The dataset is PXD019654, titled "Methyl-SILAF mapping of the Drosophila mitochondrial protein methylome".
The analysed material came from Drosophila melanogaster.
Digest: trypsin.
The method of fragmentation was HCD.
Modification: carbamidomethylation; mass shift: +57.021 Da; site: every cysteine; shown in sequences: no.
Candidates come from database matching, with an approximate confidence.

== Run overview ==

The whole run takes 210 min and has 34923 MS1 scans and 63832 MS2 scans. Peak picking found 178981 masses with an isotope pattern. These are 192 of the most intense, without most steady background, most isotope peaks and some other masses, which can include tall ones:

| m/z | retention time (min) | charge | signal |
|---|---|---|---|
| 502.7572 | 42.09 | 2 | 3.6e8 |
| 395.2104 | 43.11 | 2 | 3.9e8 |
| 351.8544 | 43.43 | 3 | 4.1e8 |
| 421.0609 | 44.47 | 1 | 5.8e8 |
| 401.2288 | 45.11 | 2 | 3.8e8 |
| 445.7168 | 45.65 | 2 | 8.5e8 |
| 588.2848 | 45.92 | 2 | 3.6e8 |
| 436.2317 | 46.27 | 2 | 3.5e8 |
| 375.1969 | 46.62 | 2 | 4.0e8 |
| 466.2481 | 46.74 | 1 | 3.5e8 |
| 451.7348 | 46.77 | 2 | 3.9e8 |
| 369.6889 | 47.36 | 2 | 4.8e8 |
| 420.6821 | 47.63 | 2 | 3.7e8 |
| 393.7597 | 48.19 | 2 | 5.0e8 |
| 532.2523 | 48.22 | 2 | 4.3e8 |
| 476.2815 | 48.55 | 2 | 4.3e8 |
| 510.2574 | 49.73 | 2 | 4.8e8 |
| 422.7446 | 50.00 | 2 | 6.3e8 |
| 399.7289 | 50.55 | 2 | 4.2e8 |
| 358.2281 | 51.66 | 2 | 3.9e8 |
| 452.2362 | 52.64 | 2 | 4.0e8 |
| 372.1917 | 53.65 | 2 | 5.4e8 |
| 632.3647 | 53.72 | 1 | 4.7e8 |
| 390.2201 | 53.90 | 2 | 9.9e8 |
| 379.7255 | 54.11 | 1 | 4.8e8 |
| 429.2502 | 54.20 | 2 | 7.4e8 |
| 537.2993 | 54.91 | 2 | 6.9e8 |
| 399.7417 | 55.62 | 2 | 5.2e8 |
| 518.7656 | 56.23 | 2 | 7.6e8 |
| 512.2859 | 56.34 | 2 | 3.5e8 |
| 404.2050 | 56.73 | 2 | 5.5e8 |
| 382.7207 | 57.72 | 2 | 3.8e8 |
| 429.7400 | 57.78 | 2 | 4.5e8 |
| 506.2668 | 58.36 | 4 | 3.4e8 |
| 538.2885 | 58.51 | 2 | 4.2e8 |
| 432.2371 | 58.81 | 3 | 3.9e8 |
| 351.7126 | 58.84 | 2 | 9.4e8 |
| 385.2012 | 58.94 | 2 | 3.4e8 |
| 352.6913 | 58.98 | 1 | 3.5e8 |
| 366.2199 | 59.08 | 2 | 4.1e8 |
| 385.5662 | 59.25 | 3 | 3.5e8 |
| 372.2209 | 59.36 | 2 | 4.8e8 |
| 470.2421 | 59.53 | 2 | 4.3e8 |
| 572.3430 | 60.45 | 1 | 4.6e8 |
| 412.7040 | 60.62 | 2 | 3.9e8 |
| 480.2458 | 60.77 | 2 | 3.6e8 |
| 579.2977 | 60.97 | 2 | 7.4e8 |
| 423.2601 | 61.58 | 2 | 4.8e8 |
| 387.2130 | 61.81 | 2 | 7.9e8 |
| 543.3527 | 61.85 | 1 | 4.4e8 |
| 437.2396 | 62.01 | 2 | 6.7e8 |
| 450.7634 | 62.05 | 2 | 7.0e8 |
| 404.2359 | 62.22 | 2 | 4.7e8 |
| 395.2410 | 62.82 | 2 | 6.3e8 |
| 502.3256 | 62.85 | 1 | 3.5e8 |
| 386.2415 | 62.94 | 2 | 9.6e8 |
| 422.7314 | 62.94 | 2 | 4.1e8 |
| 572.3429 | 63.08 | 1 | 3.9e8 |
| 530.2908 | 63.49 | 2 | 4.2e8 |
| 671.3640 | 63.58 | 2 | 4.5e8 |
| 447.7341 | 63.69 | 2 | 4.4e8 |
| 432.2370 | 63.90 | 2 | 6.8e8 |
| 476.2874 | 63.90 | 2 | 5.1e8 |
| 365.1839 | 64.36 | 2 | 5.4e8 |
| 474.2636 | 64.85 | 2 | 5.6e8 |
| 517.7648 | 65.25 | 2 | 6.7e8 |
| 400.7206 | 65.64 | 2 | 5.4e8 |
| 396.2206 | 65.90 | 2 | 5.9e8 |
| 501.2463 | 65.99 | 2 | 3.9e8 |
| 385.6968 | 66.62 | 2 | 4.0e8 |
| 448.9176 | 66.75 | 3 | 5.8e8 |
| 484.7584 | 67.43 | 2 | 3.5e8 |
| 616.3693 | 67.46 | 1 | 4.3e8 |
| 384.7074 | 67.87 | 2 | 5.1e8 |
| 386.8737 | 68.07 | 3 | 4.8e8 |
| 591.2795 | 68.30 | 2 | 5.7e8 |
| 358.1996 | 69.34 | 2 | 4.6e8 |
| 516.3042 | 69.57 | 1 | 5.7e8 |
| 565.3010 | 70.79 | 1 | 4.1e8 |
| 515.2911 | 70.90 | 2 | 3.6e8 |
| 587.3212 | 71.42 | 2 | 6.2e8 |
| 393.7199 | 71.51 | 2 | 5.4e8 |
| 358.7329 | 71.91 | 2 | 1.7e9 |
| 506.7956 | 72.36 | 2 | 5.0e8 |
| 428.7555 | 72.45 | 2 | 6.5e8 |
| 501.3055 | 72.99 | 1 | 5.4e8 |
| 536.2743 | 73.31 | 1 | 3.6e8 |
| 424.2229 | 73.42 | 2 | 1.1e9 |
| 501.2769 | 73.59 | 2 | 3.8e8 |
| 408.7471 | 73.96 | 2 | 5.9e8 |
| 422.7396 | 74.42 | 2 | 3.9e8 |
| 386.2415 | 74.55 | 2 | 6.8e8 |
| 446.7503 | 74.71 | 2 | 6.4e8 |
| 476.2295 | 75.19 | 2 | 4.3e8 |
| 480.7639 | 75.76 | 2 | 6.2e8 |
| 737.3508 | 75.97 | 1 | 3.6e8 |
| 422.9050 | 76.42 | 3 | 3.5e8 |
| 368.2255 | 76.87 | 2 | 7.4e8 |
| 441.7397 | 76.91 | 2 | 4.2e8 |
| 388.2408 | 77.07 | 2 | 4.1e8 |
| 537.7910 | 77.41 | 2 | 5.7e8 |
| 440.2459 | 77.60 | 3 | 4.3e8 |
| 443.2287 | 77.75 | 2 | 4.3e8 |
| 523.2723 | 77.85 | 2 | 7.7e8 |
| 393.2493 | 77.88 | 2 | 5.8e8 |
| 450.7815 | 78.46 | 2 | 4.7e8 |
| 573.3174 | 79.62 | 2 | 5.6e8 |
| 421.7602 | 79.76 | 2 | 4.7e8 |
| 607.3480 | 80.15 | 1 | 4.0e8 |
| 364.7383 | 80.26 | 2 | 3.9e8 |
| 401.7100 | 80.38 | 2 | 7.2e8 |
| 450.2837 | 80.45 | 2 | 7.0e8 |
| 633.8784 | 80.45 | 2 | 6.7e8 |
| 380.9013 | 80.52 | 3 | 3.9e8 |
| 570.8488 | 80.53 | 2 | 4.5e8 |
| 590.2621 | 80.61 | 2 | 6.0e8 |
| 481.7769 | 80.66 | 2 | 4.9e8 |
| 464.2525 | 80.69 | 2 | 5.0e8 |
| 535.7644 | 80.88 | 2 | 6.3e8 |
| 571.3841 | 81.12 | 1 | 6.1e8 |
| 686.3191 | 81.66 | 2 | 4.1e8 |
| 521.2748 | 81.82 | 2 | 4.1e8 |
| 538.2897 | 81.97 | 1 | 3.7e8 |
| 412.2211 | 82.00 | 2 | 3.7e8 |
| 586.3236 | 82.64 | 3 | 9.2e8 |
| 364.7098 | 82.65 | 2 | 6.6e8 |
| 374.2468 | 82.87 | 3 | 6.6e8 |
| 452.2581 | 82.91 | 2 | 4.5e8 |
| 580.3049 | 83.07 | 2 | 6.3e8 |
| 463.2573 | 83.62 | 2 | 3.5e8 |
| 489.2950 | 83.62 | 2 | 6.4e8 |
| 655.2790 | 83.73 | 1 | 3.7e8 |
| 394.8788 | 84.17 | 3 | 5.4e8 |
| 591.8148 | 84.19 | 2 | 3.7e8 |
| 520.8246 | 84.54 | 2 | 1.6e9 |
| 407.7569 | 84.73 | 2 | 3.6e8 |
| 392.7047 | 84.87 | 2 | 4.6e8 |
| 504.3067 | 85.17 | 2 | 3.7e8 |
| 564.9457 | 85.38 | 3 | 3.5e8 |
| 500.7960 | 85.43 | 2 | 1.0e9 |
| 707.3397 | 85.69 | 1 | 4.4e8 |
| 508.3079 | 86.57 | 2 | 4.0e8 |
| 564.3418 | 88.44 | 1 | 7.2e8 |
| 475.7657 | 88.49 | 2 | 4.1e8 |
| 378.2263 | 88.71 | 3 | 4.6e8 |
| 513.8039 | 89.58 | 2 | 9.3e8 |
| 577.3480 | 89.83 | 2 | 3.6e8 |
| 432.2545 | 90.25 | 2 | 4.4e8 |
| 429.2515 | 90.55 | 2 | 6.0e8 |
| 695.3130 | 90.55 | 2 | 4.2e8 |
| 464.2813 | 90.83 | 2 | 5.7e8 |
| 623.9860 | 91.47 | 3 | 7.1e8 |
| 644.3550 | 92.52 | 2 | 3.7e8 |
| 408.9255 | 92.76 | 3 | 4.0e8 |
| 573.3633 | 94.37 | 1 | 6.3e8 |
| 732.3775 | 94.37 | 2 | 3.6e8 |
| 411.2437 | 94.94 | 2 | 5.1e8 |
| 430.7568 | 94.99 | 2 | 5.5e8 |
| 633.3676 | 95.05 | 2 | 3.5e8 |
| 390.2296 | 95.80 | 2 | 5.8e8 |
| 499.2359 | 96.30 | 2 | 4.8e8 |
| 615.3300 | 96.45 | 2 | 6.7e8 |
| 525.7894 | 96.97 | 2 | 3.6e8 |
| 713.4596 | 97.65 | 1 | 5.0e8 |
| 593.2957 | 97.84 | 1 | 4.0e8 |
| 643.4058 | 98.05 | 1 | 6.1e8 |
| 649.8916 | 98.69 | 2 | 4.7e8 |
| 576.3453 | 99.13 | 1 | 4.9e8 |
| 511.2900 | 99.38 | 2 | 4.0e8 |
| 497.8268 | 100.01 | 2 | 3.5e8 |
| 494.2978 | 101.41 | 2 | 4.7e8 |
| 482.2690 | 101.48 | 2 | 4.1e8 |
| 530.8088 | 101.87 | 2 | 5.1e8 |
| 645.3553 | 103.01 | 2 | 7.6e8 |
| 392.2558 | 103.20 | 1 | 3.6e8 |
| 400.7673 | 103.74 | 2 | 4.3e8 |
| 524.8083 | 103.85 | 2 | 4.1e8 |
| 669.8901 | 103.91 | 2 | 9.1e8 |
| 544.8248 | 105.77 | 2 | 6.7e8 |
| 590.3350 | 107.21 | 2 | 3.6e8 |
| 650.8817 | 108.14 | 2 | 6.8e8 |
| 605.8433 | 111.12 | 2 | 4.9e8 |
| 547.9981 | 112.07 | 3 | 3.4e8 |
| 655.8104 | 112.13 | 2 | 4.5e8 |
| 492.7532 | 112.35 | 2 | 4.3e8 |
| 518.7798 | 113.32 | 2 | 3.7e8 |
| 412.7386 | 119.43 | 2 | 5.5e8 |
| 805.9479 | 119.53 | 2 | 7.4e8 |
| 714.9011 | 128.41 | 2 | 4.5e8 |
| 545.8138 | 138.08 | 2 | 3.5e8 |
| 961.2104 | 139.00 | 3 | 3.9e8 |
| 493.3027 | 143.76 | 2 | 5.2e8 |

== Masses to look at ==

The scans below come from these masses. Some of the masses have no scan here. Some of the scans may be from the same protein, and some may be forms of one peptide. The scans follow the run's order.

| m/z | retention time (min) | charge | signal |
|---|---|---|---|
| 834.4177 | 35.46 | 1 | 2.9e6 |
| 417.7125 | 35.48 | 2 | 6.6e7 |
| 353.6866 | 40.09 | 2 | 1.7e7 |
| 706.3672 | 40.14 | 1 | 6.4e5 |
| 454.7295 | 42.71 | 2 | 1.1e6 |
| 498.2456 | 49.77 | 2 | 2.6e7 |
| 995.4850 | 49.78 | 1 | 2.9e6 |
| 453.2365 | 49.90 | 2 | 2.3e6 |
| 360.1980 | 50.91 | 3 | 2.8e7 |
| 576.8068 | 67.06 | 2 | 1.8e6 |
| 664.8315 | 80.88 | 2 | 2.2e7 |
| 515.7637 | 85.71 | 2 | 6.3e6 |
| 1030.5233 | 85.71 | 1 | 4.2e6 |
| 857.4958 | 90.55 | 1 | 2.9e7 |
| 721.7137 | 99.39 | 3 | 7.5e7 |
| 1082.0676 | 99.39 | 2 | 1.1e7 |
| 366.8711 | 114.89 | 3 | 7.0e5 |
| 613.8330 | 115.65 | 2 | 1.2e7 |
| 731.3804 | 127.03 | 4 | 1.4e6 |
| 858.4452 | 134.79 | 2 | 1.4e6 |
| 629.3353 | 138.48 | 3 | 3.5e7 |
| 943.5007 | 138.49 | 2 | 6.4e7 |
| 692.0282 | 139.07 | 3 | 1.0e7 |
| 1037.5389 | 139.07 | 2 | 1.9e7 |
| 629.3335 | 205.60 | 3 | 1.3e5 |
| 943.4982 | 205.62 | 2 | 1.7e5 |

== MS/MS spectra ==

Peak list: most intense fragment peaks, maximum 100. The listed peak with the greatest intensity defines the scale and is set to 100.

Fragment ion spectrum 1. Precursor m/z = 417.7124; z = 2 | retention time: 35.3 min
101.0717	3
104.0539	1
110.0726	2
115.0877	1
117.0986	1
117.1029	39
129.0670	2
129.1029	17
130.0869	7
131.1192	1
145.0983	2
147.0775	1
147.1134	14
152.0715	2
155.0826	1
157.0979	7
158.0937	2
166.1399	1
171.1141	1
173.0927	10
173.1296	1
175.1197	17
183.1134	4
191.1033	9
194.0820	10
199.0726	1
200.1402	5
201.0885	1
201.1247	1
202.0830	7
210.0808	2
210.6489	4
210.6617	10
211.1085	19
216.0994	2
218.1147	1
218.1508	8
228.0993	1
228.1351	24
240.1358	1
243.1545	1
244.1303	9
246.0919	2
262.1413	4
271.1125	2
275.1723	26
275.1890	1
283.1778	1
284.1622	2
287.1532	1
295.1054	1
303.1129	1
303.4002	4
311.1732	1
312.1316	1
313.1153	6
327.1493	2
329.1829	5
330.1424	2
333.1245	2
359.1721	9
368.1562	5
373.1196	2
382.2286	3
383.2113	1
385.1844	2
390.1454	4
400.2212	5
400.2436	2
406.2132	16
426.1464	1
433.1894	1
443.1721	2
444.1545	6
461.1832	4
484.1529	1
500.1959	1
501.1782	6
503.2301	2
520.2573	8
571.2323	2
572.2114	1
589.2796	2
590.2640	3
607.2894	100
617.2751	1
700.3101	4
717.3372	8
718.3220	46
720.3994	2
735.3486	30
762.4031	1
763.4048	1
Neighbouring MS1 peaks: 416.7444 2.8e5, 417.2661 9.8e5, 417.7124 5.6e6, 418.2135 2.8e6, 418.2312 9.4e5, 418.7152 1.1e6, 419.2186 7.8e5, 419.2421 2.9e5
Assigned peaks: y1 +K (147.1134), y2 +A (218.1508), y3 +G (275.1723), y4 +M (406.2132), y5 +N (520.2573), y6 +S (607.2894), y7 +Q (735.3486), b2 +VQ (228.1351), b6 (617.2751), y1-H2O (129.1029), y1-NH3 (130.0869), y2-NH3 (201.1247), y5-NH3 (503.2301), y6-H2O (589.2796), y6-NH3 (590.2640), y7-H2O (717.3372), y7-NH3 (718.3220), y7-H2O 2+ (359.1721), b2-NH3 (211.1085), a2 (200.1402), internal GA (129.0670), internal SN (202.0830), internal QS (216.0994), internal NM (246.0919), internal NMG (303.1129), internal QSN-H2O (312.1316), internal QSN (330.1424), internal SNM (333.1245), internal SNMG (390.1454), internal QSNM (461.1832), immonium Q (101.0717), immonium M (104.0539)
Suggested sequence: VQSNMGAK (confident, 99%)
Protein: Probable methylmalonate-semialdehyde/malonate-semialdehyde dehydrogenase [acylating], mitochondrial (CG17896, Q7KW39)

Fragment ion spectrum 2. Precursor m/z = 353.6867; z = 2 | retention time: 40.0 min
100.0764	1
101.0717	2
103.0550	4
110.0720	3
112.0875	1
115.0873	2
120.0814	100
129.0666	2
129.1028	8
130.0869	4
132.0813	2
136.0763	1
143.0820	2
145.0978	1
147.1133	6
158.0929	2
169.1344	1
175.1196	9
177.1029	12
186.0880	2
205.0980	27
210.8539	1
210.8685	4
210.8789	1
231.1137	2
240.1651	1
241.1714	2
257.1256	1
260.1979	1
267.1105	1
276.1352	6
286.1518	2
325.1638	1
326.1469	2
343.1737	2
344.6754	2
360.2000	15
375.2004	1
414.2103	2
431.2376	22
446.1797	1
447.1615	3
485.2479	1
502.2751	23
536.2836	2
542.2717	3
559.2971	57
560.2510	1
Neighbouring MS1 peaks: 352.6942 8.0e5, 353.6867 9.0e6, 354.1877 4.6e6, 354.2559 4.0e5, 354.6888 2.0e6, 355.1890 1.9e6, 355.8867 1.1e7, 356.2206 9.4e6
Assigned peaks: y1 +R (175.1196), y3 +GQ (360.2000), y4 +A (431.2376), y5 +A (502.2751), y6 +G (559.2971), b2 +FG (205.0980), b3 +A (276.1352), y1-NH3 (158.0929), y2-NH3 (286.1518), y3-NH3 (343.1737), y4-NH3 (414.2103), y5-NH3 (485.2479), y6-NH3 (542.2717), a2 (177.1029), internal AA-CO (115.0873), internal GA (129.0666), internal AA (143.0820), internal GQ (186.0880), internal AGQ (257.1256), immonium Q (101.0717), immonium R-NH3 (112.0875), immonium F (120.0814)
Suggested sequence: FGAAGQR (confident, 99%)
Protein: Probable methylmalonate-semialdehyde/malonate-semialdehyde dehydrogenase [acylating], mitochondrial (CG17896, Q7KW39)

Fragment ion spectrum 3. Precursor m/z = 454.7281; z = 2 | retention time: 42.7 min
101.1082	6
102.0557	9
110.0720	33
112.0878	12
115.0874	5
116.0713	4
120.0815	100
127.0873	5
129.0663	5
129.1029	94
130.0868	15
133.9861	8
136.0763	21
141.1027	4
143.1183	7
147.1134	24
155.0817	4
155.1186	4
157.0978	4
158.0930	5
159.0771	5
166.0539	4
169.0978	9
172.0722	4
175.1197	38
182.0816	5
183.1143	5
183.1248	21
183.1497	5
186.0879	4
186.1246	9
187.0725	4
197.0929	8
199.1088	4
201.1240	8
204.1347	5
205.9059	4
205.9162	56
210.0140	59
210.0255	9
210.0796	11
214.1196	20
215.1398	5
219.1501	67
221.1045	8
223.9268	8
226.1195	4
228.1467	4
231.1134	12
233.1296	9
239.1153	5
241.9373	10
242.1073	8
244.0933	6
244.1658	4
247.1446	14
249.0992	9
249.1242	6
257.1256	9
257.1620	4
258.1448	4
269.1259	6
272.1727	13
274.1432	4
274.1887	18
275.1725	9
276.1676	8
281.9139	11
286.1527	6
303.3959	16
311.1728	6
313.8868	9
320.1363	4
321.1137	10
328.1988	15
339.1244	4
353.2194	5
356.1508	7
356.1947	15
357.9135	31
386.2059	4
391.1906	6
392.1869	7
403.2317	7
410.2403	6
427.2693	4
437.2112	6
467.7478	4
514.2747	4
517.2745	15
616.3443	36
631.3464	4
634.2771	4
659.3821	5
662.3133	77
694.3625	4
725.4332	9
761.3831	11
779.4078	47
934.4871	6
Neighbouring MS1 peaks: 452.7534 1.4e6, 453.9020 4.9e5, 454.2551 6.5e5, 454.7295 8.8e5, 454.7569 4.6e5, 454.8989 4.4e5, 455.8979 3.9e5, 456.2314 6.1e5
Assigned peaks: y1 +K (147.1134), y2 +G (204.1347), y3 +A (275.1725), y4 +Q (403.2317), y7 +GSD (662.3133), y8 +V (761.3831), b2 +FV (247.1446), y1-H2O (129.1029), y1-NH3 (130.0868), y2-H2O (186.1246), y3-H2O (257.1620), y3-NH3 (258.1448), y4-NH3 (386.2059), b3-H2O (286.1527), a2 (219.1501), a3 (276.1676), internal QAG (257.1256), immonium K (101.1082), immonium F (120.0815)
Suggested sequence: FVGSDQAGK (confident, 99%)
Protein: Probable methylmalonate-semialdehyde/malonate-semialdehyde dehydrogenase [acylating], mitochondrial (CG17896, Q7KW39)

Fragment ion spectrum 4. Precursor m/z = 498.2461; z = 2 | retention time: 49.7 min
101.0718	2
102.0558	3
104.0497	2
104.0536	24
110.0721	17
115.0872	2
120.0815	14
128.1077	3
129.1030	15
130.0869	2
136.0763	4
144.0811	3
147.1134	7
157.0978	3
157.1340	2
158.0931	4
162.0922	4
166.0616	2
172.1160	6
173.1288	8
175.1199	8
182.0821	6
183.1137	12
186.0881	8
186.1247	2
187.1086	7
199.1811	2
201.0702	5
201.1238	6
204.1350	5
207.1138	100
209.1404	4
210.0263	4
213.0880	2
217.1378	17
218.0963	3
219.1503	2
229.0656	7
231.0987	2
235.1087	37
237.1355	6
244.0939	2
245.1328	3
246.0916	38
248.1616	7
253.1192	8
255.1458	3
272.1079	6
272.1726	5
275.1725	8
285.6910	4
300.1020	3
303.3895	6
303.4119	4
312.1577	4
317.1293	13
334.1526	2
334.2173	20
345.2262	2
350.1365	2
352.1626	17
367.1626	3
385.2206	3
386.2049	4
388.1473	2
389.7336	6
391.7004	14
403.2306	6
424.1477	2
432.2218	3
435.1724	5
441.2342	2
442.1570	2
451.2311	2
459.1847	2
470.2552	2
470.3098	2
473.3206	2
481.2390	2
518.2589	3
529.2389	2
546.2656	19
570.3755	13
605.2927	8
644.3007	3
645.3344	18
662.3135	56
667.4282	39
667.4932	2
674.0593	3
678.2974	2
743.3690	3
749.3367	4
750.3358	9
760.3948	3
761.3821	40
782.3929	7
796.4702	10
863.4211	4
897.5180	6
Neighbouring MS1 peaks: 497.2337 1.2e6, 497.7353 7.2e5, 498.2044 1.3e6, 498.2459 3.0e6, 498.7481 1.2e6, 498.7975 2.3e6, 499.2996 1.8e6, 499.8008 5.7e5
Relative to scan 3, the neutral mass is about 87.04 Da heavier. The peaks in common include that scan's y1, y2, y3, y4, y7 and y8.
Assigned peaks: y1 +K (147.1134), y2 +G (204.1350), y3 +A (275.1725), y4 +Q (403.2306), y5 +D (518.2589), y6 +S (605.2927), y7 +G (662.3135), y8 +V (761.3821), b2 +SF (235.1087), y1-H2O (129.1030), y1-NH3 (130.0869), y2-H2O (186.1247), y2-NH3 (187.1086), y4-H2O (385.2206), y4-NH3 (386.2049), y7-H2O (644.3007), y8-H2O (743.3690), a2 (207.1138), internal GSDQ (388.1473), immonium Q (101.0718), immonium F (120.0815)
Suggested sequence: SFVGSDQAGK (confident, 99%)
Protein: Probable methylmalonate-semialdehyde/malonate-semialdehyde dehydrogenase [acylating], mitochondrial (CG17896, Q7KW39)

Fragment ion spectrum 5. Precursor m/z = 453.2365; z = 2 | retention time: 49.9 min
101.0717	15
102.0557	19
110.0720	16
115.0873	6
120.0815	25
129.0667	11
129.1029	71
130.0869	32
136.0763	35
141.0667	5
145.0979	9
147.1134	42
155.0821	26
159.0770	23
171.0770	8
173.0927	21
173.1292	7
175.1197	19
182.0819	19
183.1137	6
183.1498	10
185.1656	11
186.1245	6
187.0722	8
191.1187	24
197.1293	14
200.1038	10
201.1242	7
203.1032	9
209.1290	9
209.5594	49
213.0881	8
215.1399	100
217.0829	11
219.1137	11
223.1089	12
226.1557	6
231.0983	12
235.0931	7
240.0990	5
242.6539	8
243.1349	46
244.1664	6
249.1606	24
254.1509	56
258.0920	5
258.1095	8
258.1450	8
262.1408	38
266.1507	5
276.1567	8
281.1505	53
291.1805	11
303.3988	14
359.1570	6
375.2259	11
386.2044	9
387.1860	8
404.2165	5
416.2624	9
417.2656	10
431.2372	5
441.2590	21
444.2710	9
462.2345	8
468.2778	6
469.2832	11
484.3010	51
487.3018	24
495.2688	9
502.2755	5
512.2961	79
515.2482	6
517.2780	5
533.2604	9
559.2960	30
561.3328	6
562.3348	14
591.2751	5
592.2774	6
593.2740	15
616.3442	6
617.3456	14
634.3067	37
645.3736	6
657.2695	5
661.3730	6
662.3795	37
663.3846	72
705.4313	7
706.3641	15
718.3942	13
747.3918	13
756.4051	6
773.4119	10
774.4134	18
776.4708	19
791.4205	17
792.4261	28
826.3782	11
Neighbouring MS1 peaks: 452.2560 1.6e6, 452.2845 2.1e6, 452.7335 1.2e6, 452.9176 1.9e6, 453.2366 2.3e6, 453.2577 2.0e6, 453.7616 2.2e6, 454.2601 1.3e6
Relative to scan 2, the neutral mass is about 199.10 Da heavier. The peaks in common include scan 2's y1, y4, y5 and y6.
Assigned peaks: y1 +R (175.1197), y4 +AGQ (431.2372), y5 +A (502.2755), y6 +G (559.2960), y7 +F (706.3641), b2 +GA (129.0667), b3 +A (200.1038), a2 (101.0717), immonium F (120.0815)
Suggested sequence: GAAFGAAGQR (leaning, 80%); else another sequence or form (doubtful, 20%)
Protein: Probable methylmalonate-semialdehyde/malonate-semialdehyde dehydrogenase [acylating], mitochondrial (CG17896, Q7KW39), if the peptide is right

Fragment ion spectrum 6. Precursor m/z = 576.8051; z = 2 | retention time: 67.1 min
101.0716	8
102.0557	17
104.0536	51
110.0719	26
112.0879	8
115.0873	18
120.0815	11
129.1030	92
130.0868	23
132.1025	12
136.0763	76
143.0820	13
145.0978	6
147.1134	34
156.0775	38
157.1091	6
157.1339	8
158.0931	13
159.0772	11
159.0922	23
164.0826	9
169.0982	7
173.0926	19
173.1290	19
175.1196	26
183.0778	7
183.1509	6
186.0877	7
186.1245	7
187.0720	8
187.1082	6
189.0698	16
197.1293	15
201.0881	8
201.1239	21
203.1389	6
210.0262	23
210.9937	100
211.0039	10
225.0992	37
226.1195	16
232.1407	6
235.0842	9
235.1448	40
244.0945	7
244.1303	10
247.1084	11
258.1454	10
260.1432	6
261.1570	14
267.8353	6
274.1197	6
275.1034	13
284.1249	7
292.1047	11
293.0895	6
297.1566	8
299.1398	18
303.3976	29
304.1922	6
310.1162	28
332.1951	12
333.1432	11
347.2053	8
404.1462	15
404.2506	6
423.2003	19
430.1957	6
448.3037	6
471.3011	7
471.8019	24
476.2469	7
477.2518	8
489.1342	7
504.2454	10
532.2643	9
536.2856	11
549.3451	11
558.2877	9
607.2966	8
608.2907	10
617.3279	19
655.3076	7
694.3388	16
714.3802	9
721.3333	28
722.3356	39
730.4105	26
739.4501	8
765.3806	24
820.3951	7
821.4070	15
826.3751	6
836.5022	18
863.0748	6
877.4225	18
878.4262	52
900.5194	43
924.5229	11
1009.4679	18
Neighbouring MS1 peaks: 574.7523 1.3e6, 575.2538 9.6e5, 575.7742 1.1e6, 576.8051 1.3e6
Assigned peaks: y1 +K (147.1134), y2 +N (261.1570), y3 +A (332.1951), y5 +GD (504.2454), y6 +L (617.3279), y7 +I (730.4105), y9 +GI (900.5194), b3 +N[+0.9840]HG (310.1162), b4 +I (423.2003), b5 +I (536.2856), y1-H2O (129.1030), y1-NH3 (130.0868), y2-NH3 (244.1303), y4-NH3 (430.1957), b2-H2O (235.0842), b3-H2O (292.1047), b3-NH3 (293.0895), a2 (225.0992), internal GDA (244.0945), immonium H (110.0719)
Suggested sequence: N[+0.9840]HGIILGDANK (confident, 98%)
Protein: Probable methylmalonate-semialdehyde/malonate-semialdehyde dehydrogenase [acylating], mitochondrial (CG17896, Q7KW39)

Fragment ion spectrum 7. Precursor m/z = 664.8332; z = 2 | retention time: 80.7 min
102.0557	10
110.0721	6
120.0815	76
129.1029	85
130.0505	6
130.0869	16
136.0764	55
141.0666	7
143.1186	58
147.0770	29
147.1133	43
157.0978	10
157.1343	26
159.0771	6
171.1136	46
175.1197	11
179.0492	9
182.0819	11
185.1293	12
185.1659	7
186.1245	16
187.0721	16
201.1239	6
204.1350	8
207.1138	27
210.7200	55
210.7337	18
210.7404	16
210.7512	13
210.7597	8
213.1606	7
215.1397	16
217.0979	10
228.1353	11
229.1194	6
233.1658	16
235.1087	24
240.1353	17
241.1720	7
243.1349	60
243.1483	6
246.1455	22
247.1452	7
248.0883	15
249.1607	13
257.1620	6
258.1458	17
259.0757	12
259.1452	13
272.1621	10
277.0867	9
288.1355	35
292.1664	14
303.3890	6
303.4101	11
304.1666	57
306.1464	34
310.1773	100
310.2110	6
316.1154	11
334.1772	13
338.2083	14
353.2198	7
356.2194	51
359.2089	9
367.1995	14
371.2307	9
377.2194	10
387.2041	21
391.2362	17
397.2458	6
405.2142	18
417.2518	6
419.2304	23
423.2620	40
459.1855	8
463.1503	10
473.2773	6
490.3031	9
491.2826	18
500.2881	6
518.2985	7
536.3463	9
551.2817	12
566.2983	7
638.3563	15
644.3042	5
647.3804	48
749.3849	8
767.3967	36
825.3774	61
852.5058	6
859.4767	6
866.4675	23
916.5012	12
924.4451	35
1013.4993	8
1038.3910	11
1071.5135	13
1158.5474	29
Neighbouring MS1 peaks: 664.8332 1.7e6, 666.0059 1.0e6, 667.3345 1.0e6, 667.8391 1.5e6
Assigned peaks: y1 +Y (182.0819), y2 +K (310.1773), y3 +G (367.1995), y5 +QA (566.2983), y8 +GSD (825.3774), y9 +V (924.4451), y10 +F (1071.5135), y11 +S (1158.5474), b2 +AV (171.1136), b3 +S (258.1458), b4 +F (405.2142), y2-H2O (292.1664), b3-H2O (240.1353), b4-H2O (387.2041), a2 (143.1186), a4 (377.2194), internal AGK (257.1620), internal FVG (304.1666), internal VSF (334.1772), immonium F (120.0815), immonium Y (136.0764)
Suggested sequence: AVSFVGSDQAGKY (confident, 99%)
Protein: Probable methylmalonate-semialdehyde/malonate-semialdehyde dehydrogenase [acylating], mitochondrial (CG17896, Q7KW39)

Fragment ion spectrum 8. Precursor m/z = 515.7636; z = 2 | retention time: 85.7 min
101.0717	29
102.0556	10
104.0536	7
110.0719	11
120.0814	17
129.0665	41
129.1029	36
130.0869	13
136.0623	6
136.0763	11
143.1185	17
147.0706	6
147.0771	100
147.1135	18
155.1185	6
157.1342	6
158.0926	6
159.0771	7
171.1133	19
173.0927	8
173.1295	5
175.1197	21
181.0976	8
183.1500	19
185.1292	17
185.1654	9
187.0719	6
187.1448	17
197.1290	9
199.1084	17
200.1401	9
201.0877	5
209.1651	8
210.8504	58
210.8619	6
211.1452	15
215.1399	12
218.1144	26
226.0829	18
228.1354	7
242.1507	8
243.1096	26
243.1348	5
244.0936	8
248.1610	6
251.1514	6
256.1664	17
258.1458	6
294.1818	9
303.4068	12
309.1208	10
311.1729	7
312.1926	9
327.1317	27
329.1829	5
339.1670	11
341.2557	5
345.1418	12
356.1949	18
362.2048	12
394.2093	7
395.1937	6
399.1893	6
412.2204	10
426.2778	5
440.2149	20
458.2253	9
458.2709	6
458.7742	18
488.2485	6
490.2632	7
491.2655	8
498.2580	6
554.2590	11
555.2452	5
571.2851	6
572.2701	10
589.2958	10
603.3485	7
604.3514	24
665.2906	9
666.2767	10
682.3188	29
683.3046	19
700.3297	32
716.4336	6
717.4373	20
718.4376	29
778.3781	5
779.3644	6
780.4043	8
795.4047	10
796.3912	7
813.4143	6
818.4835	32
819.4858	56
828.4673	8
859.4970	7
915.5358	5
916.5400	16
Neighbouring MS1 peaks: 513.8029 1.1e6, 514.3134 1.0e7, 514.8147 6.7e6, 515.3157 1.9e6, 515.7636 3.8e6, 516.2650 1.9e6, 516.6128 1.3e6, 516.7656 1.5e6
Assigned peaks: y2 +GA (147.0771), y3 +A (218.1144), b2 +EN (244.0936), b3 +T (345.1418), b4 +L (458.2253), b5 +N (572.2701), b6 +Q (700.3297), b7 +L (813.4143), y2-H2O (129.0665), b2-H2O (226.0829), b3-H2O (327.1317), b4-H2O (440.2149), b5-H2O (554.2590), b5-NH3 (555.2452), b6-H2O (682.3188), b6-NH3 (683.3046), b7-H2O (795.4047), b7-NH3 (796.3912), a1 (102.0556), internal LAG (242.1507), internal NTL-H2O (311.1729), internal NTL (329.1829), internal LNQ (356.1949), immonium Q (101.0717)
Suggested sequence: ENTLNQLAGA (confident, 99%)
Protein: Probable methylmalonate-semialdehyde/malonate-semialdehyde dehydrogenase [acylating], mitochondrial (CG17896, Q7KW39)

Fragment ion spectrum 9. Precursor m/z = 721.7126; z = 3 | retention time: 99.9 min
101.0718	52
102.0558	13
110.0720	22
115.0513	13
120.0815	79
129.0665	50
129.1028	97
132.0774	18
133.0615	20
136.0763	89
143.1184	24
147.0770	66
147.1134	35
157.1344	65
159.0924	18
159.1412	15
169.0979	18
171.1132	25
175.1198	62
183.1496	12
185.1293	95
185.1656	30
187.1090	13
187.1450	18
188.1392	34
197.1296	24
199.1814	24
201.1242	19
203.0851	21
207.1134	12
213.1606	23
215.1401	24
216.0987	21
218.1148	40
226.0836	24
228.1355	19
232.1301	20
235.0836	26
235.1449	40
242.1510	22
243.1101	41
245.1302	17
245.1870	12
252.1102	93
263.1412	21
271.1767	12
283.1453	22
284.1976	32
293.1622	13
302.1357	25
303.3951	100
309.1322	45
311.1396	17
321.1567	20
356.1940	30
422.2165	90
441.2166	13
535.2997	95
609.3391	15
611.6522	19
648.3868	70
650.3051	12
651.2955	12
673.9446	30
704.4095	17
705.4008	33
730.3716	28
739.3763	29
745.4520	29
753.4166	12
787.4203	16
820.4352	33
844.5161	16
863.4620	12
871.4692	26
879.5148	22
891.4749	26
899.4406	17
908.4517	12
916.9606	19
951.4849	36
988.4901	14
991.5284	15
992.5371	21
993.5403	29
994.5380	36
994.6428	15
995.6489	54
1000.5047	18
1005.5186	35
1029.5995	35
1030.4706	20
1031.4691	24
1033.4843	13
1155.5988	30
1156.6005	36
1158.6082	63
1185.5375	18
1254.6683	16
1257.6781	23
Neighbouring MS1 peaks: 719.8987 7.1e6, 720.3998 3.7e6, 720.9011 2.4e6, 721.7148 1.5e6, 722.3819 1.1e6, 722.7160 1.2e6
Assigned peaks: y2 +GA (147.0770), y3 +A (218.1148), y11 (1158.6082), y17 2+ (871.4692), b2 +NH (252.1102), b3 +G (309.1322), b4 +I (422.2165), b5 +I (535.2997), b6 +L (648.3868), b7 +G (705.4008), b8 +D (820.4352), b9 +A (891.4749), b10 +N (1005.5186), b14 2+ (739.3763), b17 2+ +LNQ (916.9606), y2-H2O (129.0665), b2-NH3 (235.0836), b10-NH3 (988.4901), b14-H2O 2+ (730.3716), b17-NH3 2+ (908.4517), b19-NH3 2+ (1000.5047), internal LAG (242.1510), internal GII (284.1976), internal LNQ (356.1940), immonium Q (101.0718), immonium E (102.0558), immonium H (110.0720)
Suggested sequence: NHGIILGDANKENTLNQLAGA (confident, 99%)
Protein: Probable methylmalonate-semialdehyde/malonate-semialdehyde dehydrogenase [acylating], mitochondrial (CG17896, Q7KW39)

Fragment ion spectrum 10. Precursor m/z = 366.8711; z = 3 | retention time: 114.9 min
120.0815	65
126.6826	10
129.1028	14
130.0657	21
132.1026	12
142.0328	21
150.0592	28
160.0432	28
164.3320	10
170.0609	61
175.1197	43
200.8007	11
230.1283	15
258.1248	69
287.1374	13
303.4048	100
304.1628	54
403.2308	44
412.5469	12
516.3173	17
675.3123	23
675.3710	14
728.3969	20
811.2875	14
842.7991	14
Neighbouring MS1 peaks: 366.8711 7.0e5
Assigned peaks: y1 +R (175.1197), y2 +E (304.1628), y3 +V (403.2308), y4 +L (516.3173), y6 +PD (728.3969), b2 +AW (258.1248), y2-NH3 (287.1374), a2 (230.1283)
Suggested sequence: AWIPDLVER (confident, 99%)
Protein: Probable methylmalonate-semialdehyde/malonate-semialdehyde dehydrogenase [acylating], mitochondrial (CG17896, Q7KW39)

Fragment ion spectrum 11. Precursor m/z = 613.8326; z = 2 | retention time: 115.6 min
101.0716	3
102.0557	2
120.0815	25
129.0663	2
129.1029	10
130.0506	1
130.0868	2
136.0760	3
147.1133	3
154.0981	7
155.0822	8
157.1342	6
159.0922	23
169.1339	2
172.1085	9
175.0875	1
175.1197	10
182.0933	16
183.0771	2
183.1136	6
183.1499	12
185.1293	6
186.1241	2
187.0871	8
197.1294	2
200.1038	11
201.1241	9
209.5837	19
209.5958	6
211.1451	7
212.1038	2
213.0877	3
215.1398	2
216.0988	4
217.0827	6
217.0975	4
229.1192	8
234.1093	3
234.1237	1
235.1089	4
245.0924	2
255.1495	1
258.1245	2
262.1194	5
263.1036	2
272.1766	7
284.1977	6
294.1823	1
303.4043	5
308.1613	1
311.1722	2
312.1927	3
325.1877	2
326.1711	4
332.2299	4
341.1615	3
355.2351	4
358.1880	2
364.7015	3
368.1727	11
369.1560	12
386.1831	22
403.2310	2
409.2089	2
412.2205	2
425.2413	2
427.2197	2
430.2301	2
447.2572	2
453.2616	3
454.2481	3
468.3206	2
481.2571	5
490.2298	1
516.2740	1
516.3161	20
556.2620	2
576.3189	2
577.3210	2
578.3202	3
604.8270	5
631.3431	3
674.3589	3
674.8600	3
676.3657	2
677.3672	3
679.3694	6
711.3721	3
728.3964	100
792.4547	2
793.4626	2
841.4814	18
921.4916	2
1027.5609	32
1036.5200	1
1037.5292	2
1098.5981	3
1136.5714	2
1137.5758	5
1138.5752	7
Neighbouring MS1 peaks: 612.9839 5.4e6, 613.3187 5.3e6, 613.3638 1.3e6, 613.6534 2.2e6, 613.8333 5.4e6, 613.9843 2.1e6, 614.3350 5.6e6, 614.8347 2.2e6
Against scan 10, the neutral mass is about 128.06 Da heavier. Recurring here: that scan's y1, y3, y4 and y6. Moved by the same mass: scan 10's b2 to 386.1831 (b3 here).
Assigned peaks: y1 +R (175.1197), y3 +VE (403.2310), y4 +L (516.3161), y5 +D (631.3431), y6 +P (728.3964), y6 2+ (364.7015), y7 +I (841.4814), y8 +W (1027.5609), y9 +A (1098.5981), b2 +QA (200.1038), b3 +W (386.1831), y6-NH3 (711.3721), b2-H2O (182.0933), b2-NH3 (183.0771), b3-H2O (368.1727), b3-NH3 (369.1560), b4-H2O (481.2571), a1 (101.0716), a2 (172.1085), a3 (358.1880), precursor-H2O 2+ (604.8270), internal IP-CO (183.1499), internal DL-CO (201.1241), internal IP (211.1451), internal PD (213.0877), internal DL (229.1192), internal AW (258.1245), internal IPD (326.1711), internal PDLV (425.2413), immonium E (102.0557), immonium W (159.0922)
Suggested sequence: QAWIPDLVER (confident, 99%)
Protein: Probable methylmalonate-semialdehyde/malonate-semialdehyde dehydrogenase [acylating], mitochondrial (CG17896, Q7KW39)

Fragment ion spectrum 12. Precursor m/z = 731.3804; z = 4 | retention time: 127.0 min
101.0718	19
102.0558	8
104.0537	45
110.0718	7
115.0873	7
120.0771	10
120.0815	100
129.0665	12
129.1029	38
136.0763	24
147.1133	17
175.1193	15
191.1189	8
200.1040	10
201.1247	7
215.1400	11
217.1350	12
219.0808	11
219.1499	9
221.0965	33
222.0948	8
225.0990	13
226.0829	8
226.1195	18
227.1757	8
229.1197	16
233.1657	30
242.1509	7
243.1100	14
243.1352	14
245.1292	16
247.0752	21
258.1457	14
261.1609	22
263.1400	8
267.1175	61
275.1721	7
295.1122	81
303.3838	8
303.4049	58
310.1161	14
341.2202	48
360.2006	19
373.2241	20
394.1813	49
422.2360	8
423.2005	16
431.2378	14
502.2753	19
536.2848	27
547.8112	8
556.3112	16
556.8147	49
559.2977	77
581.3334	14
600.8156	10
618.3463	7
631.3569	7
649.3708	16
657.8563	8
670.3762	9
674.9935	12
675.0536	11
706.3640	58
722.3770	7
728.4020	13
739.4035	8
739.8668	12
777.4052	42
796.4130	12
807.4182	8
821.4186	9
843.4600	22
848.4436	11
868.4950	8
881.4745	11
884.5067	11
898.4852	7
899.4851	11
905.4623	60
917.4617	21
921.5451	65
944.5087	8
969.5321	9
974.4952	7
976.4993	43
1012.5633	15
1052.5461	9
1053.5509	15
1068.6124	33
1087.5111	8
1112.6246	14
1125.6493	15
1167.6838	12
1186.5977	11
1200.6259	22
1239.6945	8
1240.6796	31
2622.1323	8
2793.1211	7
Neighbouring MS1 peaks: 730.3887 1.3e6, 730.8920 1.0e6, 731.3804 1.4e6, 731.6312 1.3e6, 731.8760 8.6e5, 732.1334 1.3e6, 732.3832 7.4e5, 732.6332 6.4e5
Compared with scan 6, this peptide measures about 1769.90 Da heavier. Recurring here: scan 6's b3, b4 and b5.
Assigned peaks: y1 +R (175.1193), y3 +GQ (360.2006), y4 +A (431.2378), y5 +A (502.2753), y6 +G (559.2977), y7 +F (706.3640), y8 +A (777.4052), y9 +A (848.4436), y10 +G (905.4623), y11 +A (976.4993), b3 +N[+0.9840]HG (310.1161), b4 +I (423.2005), b5 +I (536.2848), b6 +L (649.3708), b8 +GD (821.4186), b14 2+ (739.8668), b15 2+ +L (796.4130), b17 2+ +NQ (917.4617), y13-NH3 (1200.6259), y13-NH3 2+ (600.8156), b6-H2O (631.3569), a2 (225.0990), internal AGA (200.1040), internal LAG (242.1509), immonium Q (101.0718), immonium E (102.0558), immonium H (110.0718), immonium F (120.0815)
Suggested sequence: N[+0.9840]HGIILGDANKENTLNQLAGAAFGAAGQR (confident, 98%)
Protein: Probable methylmalonate-semialdehyde/malonate-semialdehyde dehydrogenase [acylating], mitochondrial (CG17896, Q7KW39)

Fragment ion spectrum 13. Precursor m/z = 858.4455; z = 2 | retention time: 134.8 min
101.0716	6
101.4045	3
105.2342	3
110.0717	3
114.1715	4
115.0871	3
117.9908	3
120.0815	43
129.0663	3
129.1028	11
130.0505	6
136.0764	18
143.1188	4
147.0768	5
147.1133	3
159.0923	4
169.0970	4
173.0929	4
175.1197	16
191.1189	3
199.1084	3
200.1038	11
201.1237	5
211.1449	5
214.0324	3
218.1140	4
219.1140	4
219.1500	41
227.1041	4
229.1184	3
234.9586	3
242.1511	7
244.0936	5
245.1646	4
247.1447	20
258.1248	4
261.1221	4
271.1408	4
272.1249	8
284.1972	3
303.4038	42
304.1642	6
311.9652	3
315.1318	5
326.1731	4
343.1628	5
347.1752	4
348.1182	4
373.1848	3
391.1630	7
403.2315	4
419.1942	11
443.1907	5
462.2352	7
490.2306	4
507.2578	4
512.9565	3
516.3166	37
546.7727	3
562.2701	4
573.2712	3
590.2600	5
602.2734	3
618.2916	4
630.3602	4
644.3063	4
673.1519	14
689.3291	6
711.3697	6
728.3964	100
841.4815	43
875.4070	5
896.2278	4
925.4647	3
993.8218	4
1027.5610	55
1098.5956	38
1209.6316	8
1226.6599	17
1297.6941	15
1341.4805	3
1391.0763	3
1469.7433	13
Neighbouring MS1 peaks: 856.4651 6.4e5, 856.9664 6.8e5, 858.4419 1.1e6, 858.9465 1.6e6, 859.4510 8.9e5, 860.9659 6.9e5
Relative to scan 11, the neutral mass is about 489.23 Da heavier. The peaks in common include scan 11's y1, y3, y4, y6, y7, y8 and y9. Moved by the same mass: that scan's b2 to 689.3291 (b7 here), b3 to 875.4070 (b8 here).
Assigned peaks: y1 +R (175.1197), y3 +VE (403.2315), y4 +L (516.3166), y6 +PD (728.3964), y7 +I (841.4815), y8 +W (1027.5610), y9 +A (1098.5956), y10 +Q (1226.6599), y11 +A (1297.6941), y13 +GD (1469.7433), b2 +FV (247.1447), b3 +G (304.1642), b4 +D (419.1942), b5 +A (490.2306), b6 +Q (618.2916), b7 +A (689.3291), b8 +W (875.4070), y6-NH3 (711.3697), y10-NH3 (1209.6316), a2 (219.1500), a5 (462.2352), internal AQ (200.1038), internal DL-CO (201.1237), internal IP (211.1449), internal DL (229.1184), internal GDA (244.0936), internal AW (258.1248), internal AQA (271.1408), internal VGD (272.1249), internal DAQ (315.1318), internal IPD (326.1731), internal VGDA (343.1628), immonium Q (101.0716), immonium F (120.0815), immonium W (159.0923)
Suggested sequence: FVGDAQAWIPDLVER (confident, 99%)
Protein: Probable methylmalonate-semialdehyde/malonate-semialdehyde dehydrogenase [acylating], mitochondrial (CG17896, Q7KW39)

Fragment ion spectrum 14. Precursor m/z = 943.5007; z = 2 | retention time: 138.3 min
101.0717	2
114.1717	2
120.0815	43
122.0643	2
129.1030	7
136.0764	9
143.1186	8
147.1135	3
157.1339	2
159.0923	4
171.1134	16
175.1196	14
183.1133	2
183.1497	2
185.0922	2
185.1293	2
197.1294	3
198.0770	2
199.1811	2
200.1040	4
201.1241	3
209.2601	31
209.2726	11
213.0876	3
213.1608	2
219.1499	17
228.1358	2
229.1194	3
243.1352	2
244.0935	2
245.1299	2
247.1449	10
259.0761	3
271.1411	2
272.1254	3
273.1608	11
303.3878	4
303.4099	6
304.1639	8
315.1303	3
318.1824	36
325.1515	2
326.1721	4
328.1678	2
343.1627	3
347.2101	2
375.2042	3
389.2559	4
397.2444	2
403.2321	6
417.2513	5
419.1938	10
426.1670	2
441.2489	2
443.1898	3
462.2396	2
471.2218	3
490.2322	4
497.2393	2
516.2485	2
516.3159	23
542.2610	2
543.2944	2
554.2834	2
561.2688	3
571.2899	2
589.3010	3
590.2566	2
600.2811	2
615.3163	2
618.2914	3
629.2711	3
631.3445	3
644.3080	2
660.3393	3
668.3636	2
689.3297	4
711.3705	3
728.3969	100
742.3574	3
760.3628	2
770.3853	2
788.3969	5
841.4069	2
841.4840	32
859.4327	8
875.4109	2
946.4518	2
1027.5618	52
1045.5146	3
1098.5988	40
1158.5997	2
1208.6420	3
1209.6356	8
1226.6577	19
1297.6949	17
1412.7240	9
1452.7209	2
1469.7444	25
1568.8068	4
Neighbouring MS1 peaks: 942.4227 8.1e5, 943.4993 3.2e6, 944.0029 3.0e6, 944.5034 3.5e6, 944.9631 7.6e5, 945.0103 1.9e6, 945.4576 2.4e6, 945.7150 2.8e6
Compared with scan 13, the neutral mass is about 170.11 Da heavier. The peaks in common include that scan's y4, y6, y7, y8, y9, y10, y11 and y13. Moved by the same mass: scan 13's b2 to 417.2513 (b4 here), b4 to 589.3010 (b6 here), b5 to 660.3393 (b7 here), b6 to 788.3969 (b8 here), b7 to 859.4327 (b9 here).
Assigned peaks: y1 +R (175.1196), y2 +E (304.1639), y3 +V (403.2321), y4 +L (516.3159), y5 +D (631.3445), y6 +P (728.3969), y7 +I (841.4840), y8 +W (1027.5618), y9 +A (1098.5988), y10 +Q (1226.6577), y11 +A (1297.6949), y12 +D (1412.7240), y13 +G (1469.7444), y14 +V (1568.8068), b2 +AV (171.1134), b3 +F (318.1824), b4 +V (417.2513), b6 +GD (589.3010), b7 +A (660.3393), b8 +Q (788.3969), b9 +A (859.4327), b10 +W (1045.5146), b11 +I (1158.5997), y6-NH3 (711.3705), y10-H2O (1208.6420), y10-NH3 (1209.6356), y13-NH3 (1452.7209), b6-H2O (571.2899), b8-H2O (770.3853), a2 (143.1186), a4 (389.2559), internal PD-CO (185.0922), internal AQ (200.1040), internal DL-CO (201.1241), internal PD (213.0876), internal LV (213.1608), internal VF-CO (219.1499), internal DL (229.1194), internal GDA (244.0935), internal VF (247.1449), internal AQA (271.1411), internal VGD (272.1254), internal DAQ (315.1303), internal IPD (326.1721), internal VGDA (343.1627), internal FVGD (419.1938), internal PDLVE (554.2834), immonium Q (101.0717), immonium F (120.0815), immonium W (159.0923)
Suggested sequence: AVFVGDAQAWIPDLVER (confident, 99%)
Protein: Probable methylmalonate-semialdehyde/malonate-semialdehyde dehydrogenase [acylating], mitochondrial (CG17896, Q7KW39)

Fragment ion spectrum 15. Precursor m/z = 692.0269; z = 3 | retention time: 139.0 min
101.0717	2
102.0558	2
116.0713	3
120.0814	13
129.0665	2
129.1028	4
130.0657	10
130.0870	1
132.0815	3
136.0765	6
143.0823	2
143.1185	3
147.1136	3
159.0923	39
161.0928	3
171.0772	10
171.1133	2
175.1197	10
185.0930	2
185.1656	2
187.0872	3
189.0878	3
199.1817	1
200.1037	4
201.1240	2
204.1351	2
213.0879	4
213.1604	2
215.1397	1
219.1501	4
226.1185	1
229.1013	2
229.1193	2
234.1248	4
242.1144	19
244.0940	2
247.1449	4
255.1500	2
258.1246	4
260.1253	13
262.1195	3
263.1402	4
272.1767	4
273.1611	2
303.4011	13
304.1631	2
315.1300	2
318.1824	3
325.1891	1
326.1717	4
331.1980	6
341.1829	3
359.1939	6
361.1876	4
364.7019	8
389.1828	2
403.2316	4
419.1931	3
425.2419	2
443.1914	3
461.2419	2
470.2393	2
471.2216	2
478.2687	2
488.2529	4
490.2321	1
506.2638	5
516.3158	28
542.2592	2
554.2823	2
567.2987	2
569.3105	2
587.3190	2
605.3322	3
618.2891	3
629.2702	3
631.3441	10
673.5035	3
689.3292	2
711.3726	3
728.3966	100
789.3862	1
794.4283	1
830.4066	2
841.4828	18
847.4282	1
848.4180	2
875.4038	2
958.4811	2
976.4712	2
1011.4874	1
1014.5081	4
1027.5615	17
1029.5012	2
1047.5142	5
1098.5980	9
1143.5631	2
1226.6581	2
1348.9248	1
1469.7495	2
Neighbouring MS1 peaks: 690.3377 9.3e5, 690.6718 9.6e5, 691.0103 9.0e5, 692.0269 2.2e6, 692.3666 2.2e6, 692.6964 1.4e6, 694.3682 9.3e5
Relative to scan 14, the neutral mass is about 188.07 Da heavier. Shared peaks include that scan's y4, y5, y6, y7, y8, y9, y10 and y13. Shifted by that mass: scan 14's b2 to 359.1939 (b4 here), b3 to 506.2638 (b5 here), b4 to 605.3322 (b6 here), b7 to 848.4180 (b9 here), b8 to 976.4712 (b10 here).
Assigned peaks: y1 +R (175.1197), y2 +E (304.1631), y3 +V (403.2316), y4 +L (516.3158), y5 +D (631.3441), y6 +P (728.3966), y6 2+ (364.7019), y7 +I (841.4828), y8 +W (1027.5615), y9 +A (1098.5980), y10 +Q (1226.6581), y13 +GDA (1469.7495), b2 +ST (189.0878), b3 +A (260.1253), b4 +V (359.1939), b5 +F (506.2638), b6 +V (605.3322), b9 +GDA (848.4180), b10 +Q (976.4712), b11 +A (1047.5142), y6-NH3 (711.3726), b2-H2O (171.0772), b3-H2O (242.1144), b4-H2O (341.1829), b5-H2O (488.2529), b6-H2O (587.3190), b9-H2O (830.4066), b11-H2O (1029.5012), a2 (161.0928), a4 (331.1980), a5 (478.2687), internal AV-CO (143.1185), internal AV (171.1133), internal PD-CO (185.0930), internal LV-CO (185.1656), internal AQ (200.1037), internal DL-CO (201.1240), internal PD (213.0879), internal LV (213.1604), internal VF-CO (219.1501), internal DL (229.1193), internal GDA (244.0940), internal VF (247.1449), internal AW (258.1246), internal DAQ (315.1300), internal AVF (318.1824), internal IPD (326.1717), internal FVGD (419.1931), internal PDLV (425.2419), internal PDLVE (554.2823), immonium Q (101.0717), immonium E (102.0558), immonium F (120.0814), immonium W (159.0923)
Suggested sequence: STAVFVGDAQAWIPDLVER (confident, 99%)
Protein: Probable methylmalonate-semialdehyde/malonate-semialdehyde dehydrogenase [acylating], mitochondrial (CG17896, Q7KW39)

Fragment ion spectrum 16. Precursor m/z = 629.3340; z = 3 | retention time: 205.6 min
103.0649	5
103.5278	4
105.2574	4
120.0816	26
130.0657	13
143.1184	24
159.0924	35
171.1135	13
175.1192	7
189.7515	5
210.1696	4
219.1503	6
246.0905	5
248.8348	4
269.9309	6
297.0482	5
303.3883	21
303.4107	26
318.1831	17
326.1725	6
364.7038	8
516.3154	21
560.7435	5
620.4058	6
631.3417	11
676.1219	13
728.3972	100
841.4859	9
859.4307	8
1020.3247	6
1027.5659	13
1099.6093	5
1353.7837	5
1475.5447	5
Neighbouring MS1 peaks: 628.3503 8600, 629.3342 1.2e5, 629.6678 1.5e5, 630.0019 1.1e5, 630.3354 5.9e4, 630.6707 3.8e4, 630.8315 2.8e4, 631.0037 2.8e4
The same neutral mass as scan 14, at another charge, but 67 min later. The peaks in common include scan 14's b3, b9, y1, y4, y5, y6, y7 and y8.
Assigned peaks: y1 +R (175.1192), y4 +LVE (516.3154), y5 +D (631.3417), y6 +P (728.3972), y6 2+ (364.7038), y7 +I (841.4859), y8 +W (1027.5659), b2 +AV (171.1135), b3 +F (318.1831), b9 (859.4307), a2 (143.1184), internal IPD (326.1725), immonium F (120.0816), immonium W (159.0924)
Suggested sequence: AVFVGDAQAWIPDLVER (confident, 99%)
Protein: Probable methylmalonate-semialdehyde/malonate-semialdehyde dehydrogenase [acylating], mitochondrial (CG17896, Q7KW39)

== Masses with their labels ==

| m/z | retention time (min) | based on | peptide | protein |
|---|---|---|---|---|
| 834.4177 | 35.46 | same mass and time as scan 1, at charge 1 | VQSNMGAK | CG17896 |
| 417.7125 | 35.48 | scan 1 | VQSNMGAK | CG17896 |
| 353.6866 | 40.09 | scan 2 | FGAAGQR | CG17896 |
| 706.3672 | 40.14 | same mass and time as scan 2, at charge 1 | FGAAGQR | CG17896 |
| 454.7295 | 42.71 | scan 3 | FVGSDQAGK | CG17896 |
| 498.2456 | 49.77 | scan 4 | SFVGSDQAGK | CG17896 |
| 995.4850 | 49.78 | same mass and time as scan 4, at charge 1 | SFVGSDQAGK | CG17896 |
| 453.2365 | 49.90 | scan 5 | GAAFGAAGQR (uncertain) | CG17896, if the peptide is right |
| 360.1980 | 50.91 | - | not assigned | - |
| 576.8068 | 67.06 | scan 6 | N[+0.9840]HGIILGDANK | CG17896 |
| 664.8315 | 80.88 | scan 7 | AVSFVGSDQAGKY | CG17896 |
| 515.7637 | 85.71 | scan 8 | ENTLNQLAGA | CG17896 |
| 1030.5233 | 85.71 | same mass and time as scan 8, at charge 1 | ENTLNQLAGA | CG17896 |
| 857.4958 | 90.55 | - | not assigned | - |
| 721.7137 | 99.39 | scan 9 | NHGIILGDANKENTLNQLAGA | CG17896 |
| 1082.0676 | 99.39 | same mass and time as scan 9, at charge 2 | NHGIILGDANKENTLNQLAGA | CG17896 |
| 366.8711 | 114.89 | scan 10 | AWIPDLVER | CG17896 |
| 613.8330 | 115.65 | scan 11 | QAWIPDLVER | CG17896 |
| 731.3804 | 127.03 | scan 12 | N[+0.9840]HGIILGDANKENTLNQLAGAAFGAAGQR | CG17896 |
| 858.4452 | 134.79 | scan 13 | FVGDAQAWIPDLVER | CG17896 |
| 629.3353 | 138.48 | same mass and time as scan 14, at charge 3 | AVFVGDAQAWIPDLVER | CG17896 |
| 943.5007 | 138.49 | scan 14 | AVFVGDAQAWIPDLVER | CG17896 |
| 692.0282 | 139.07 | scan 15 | STAVFVGDAQAWIPDLVER | CG17896 |
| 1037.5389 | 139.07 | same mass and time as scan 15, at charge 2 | STAVFVGDAQAWIPDLVER | CG17896 |
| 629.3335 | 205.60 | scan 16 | AVFVGDAQAWIPDLVER | CG17896 |
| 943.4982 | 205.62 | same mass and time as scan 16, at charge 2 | AVFVGDAQAWIPDLVER | CG17896 |

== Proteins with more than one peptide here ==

- Scans 1, 2, 3, 4, 6, 7, 8, 9, 10, 11, 12, 13, 14, 15 and 16: 14 peptides of Probable methylmalonate-semialdehyde/malonate-semialdehyde dehydrogenase [acylating], mitochondrial (CG17896, Q7KW39). These scans cover residues 242-254, 266-302 and 307-325 of its 520 residues. Scan 5 may belong here too.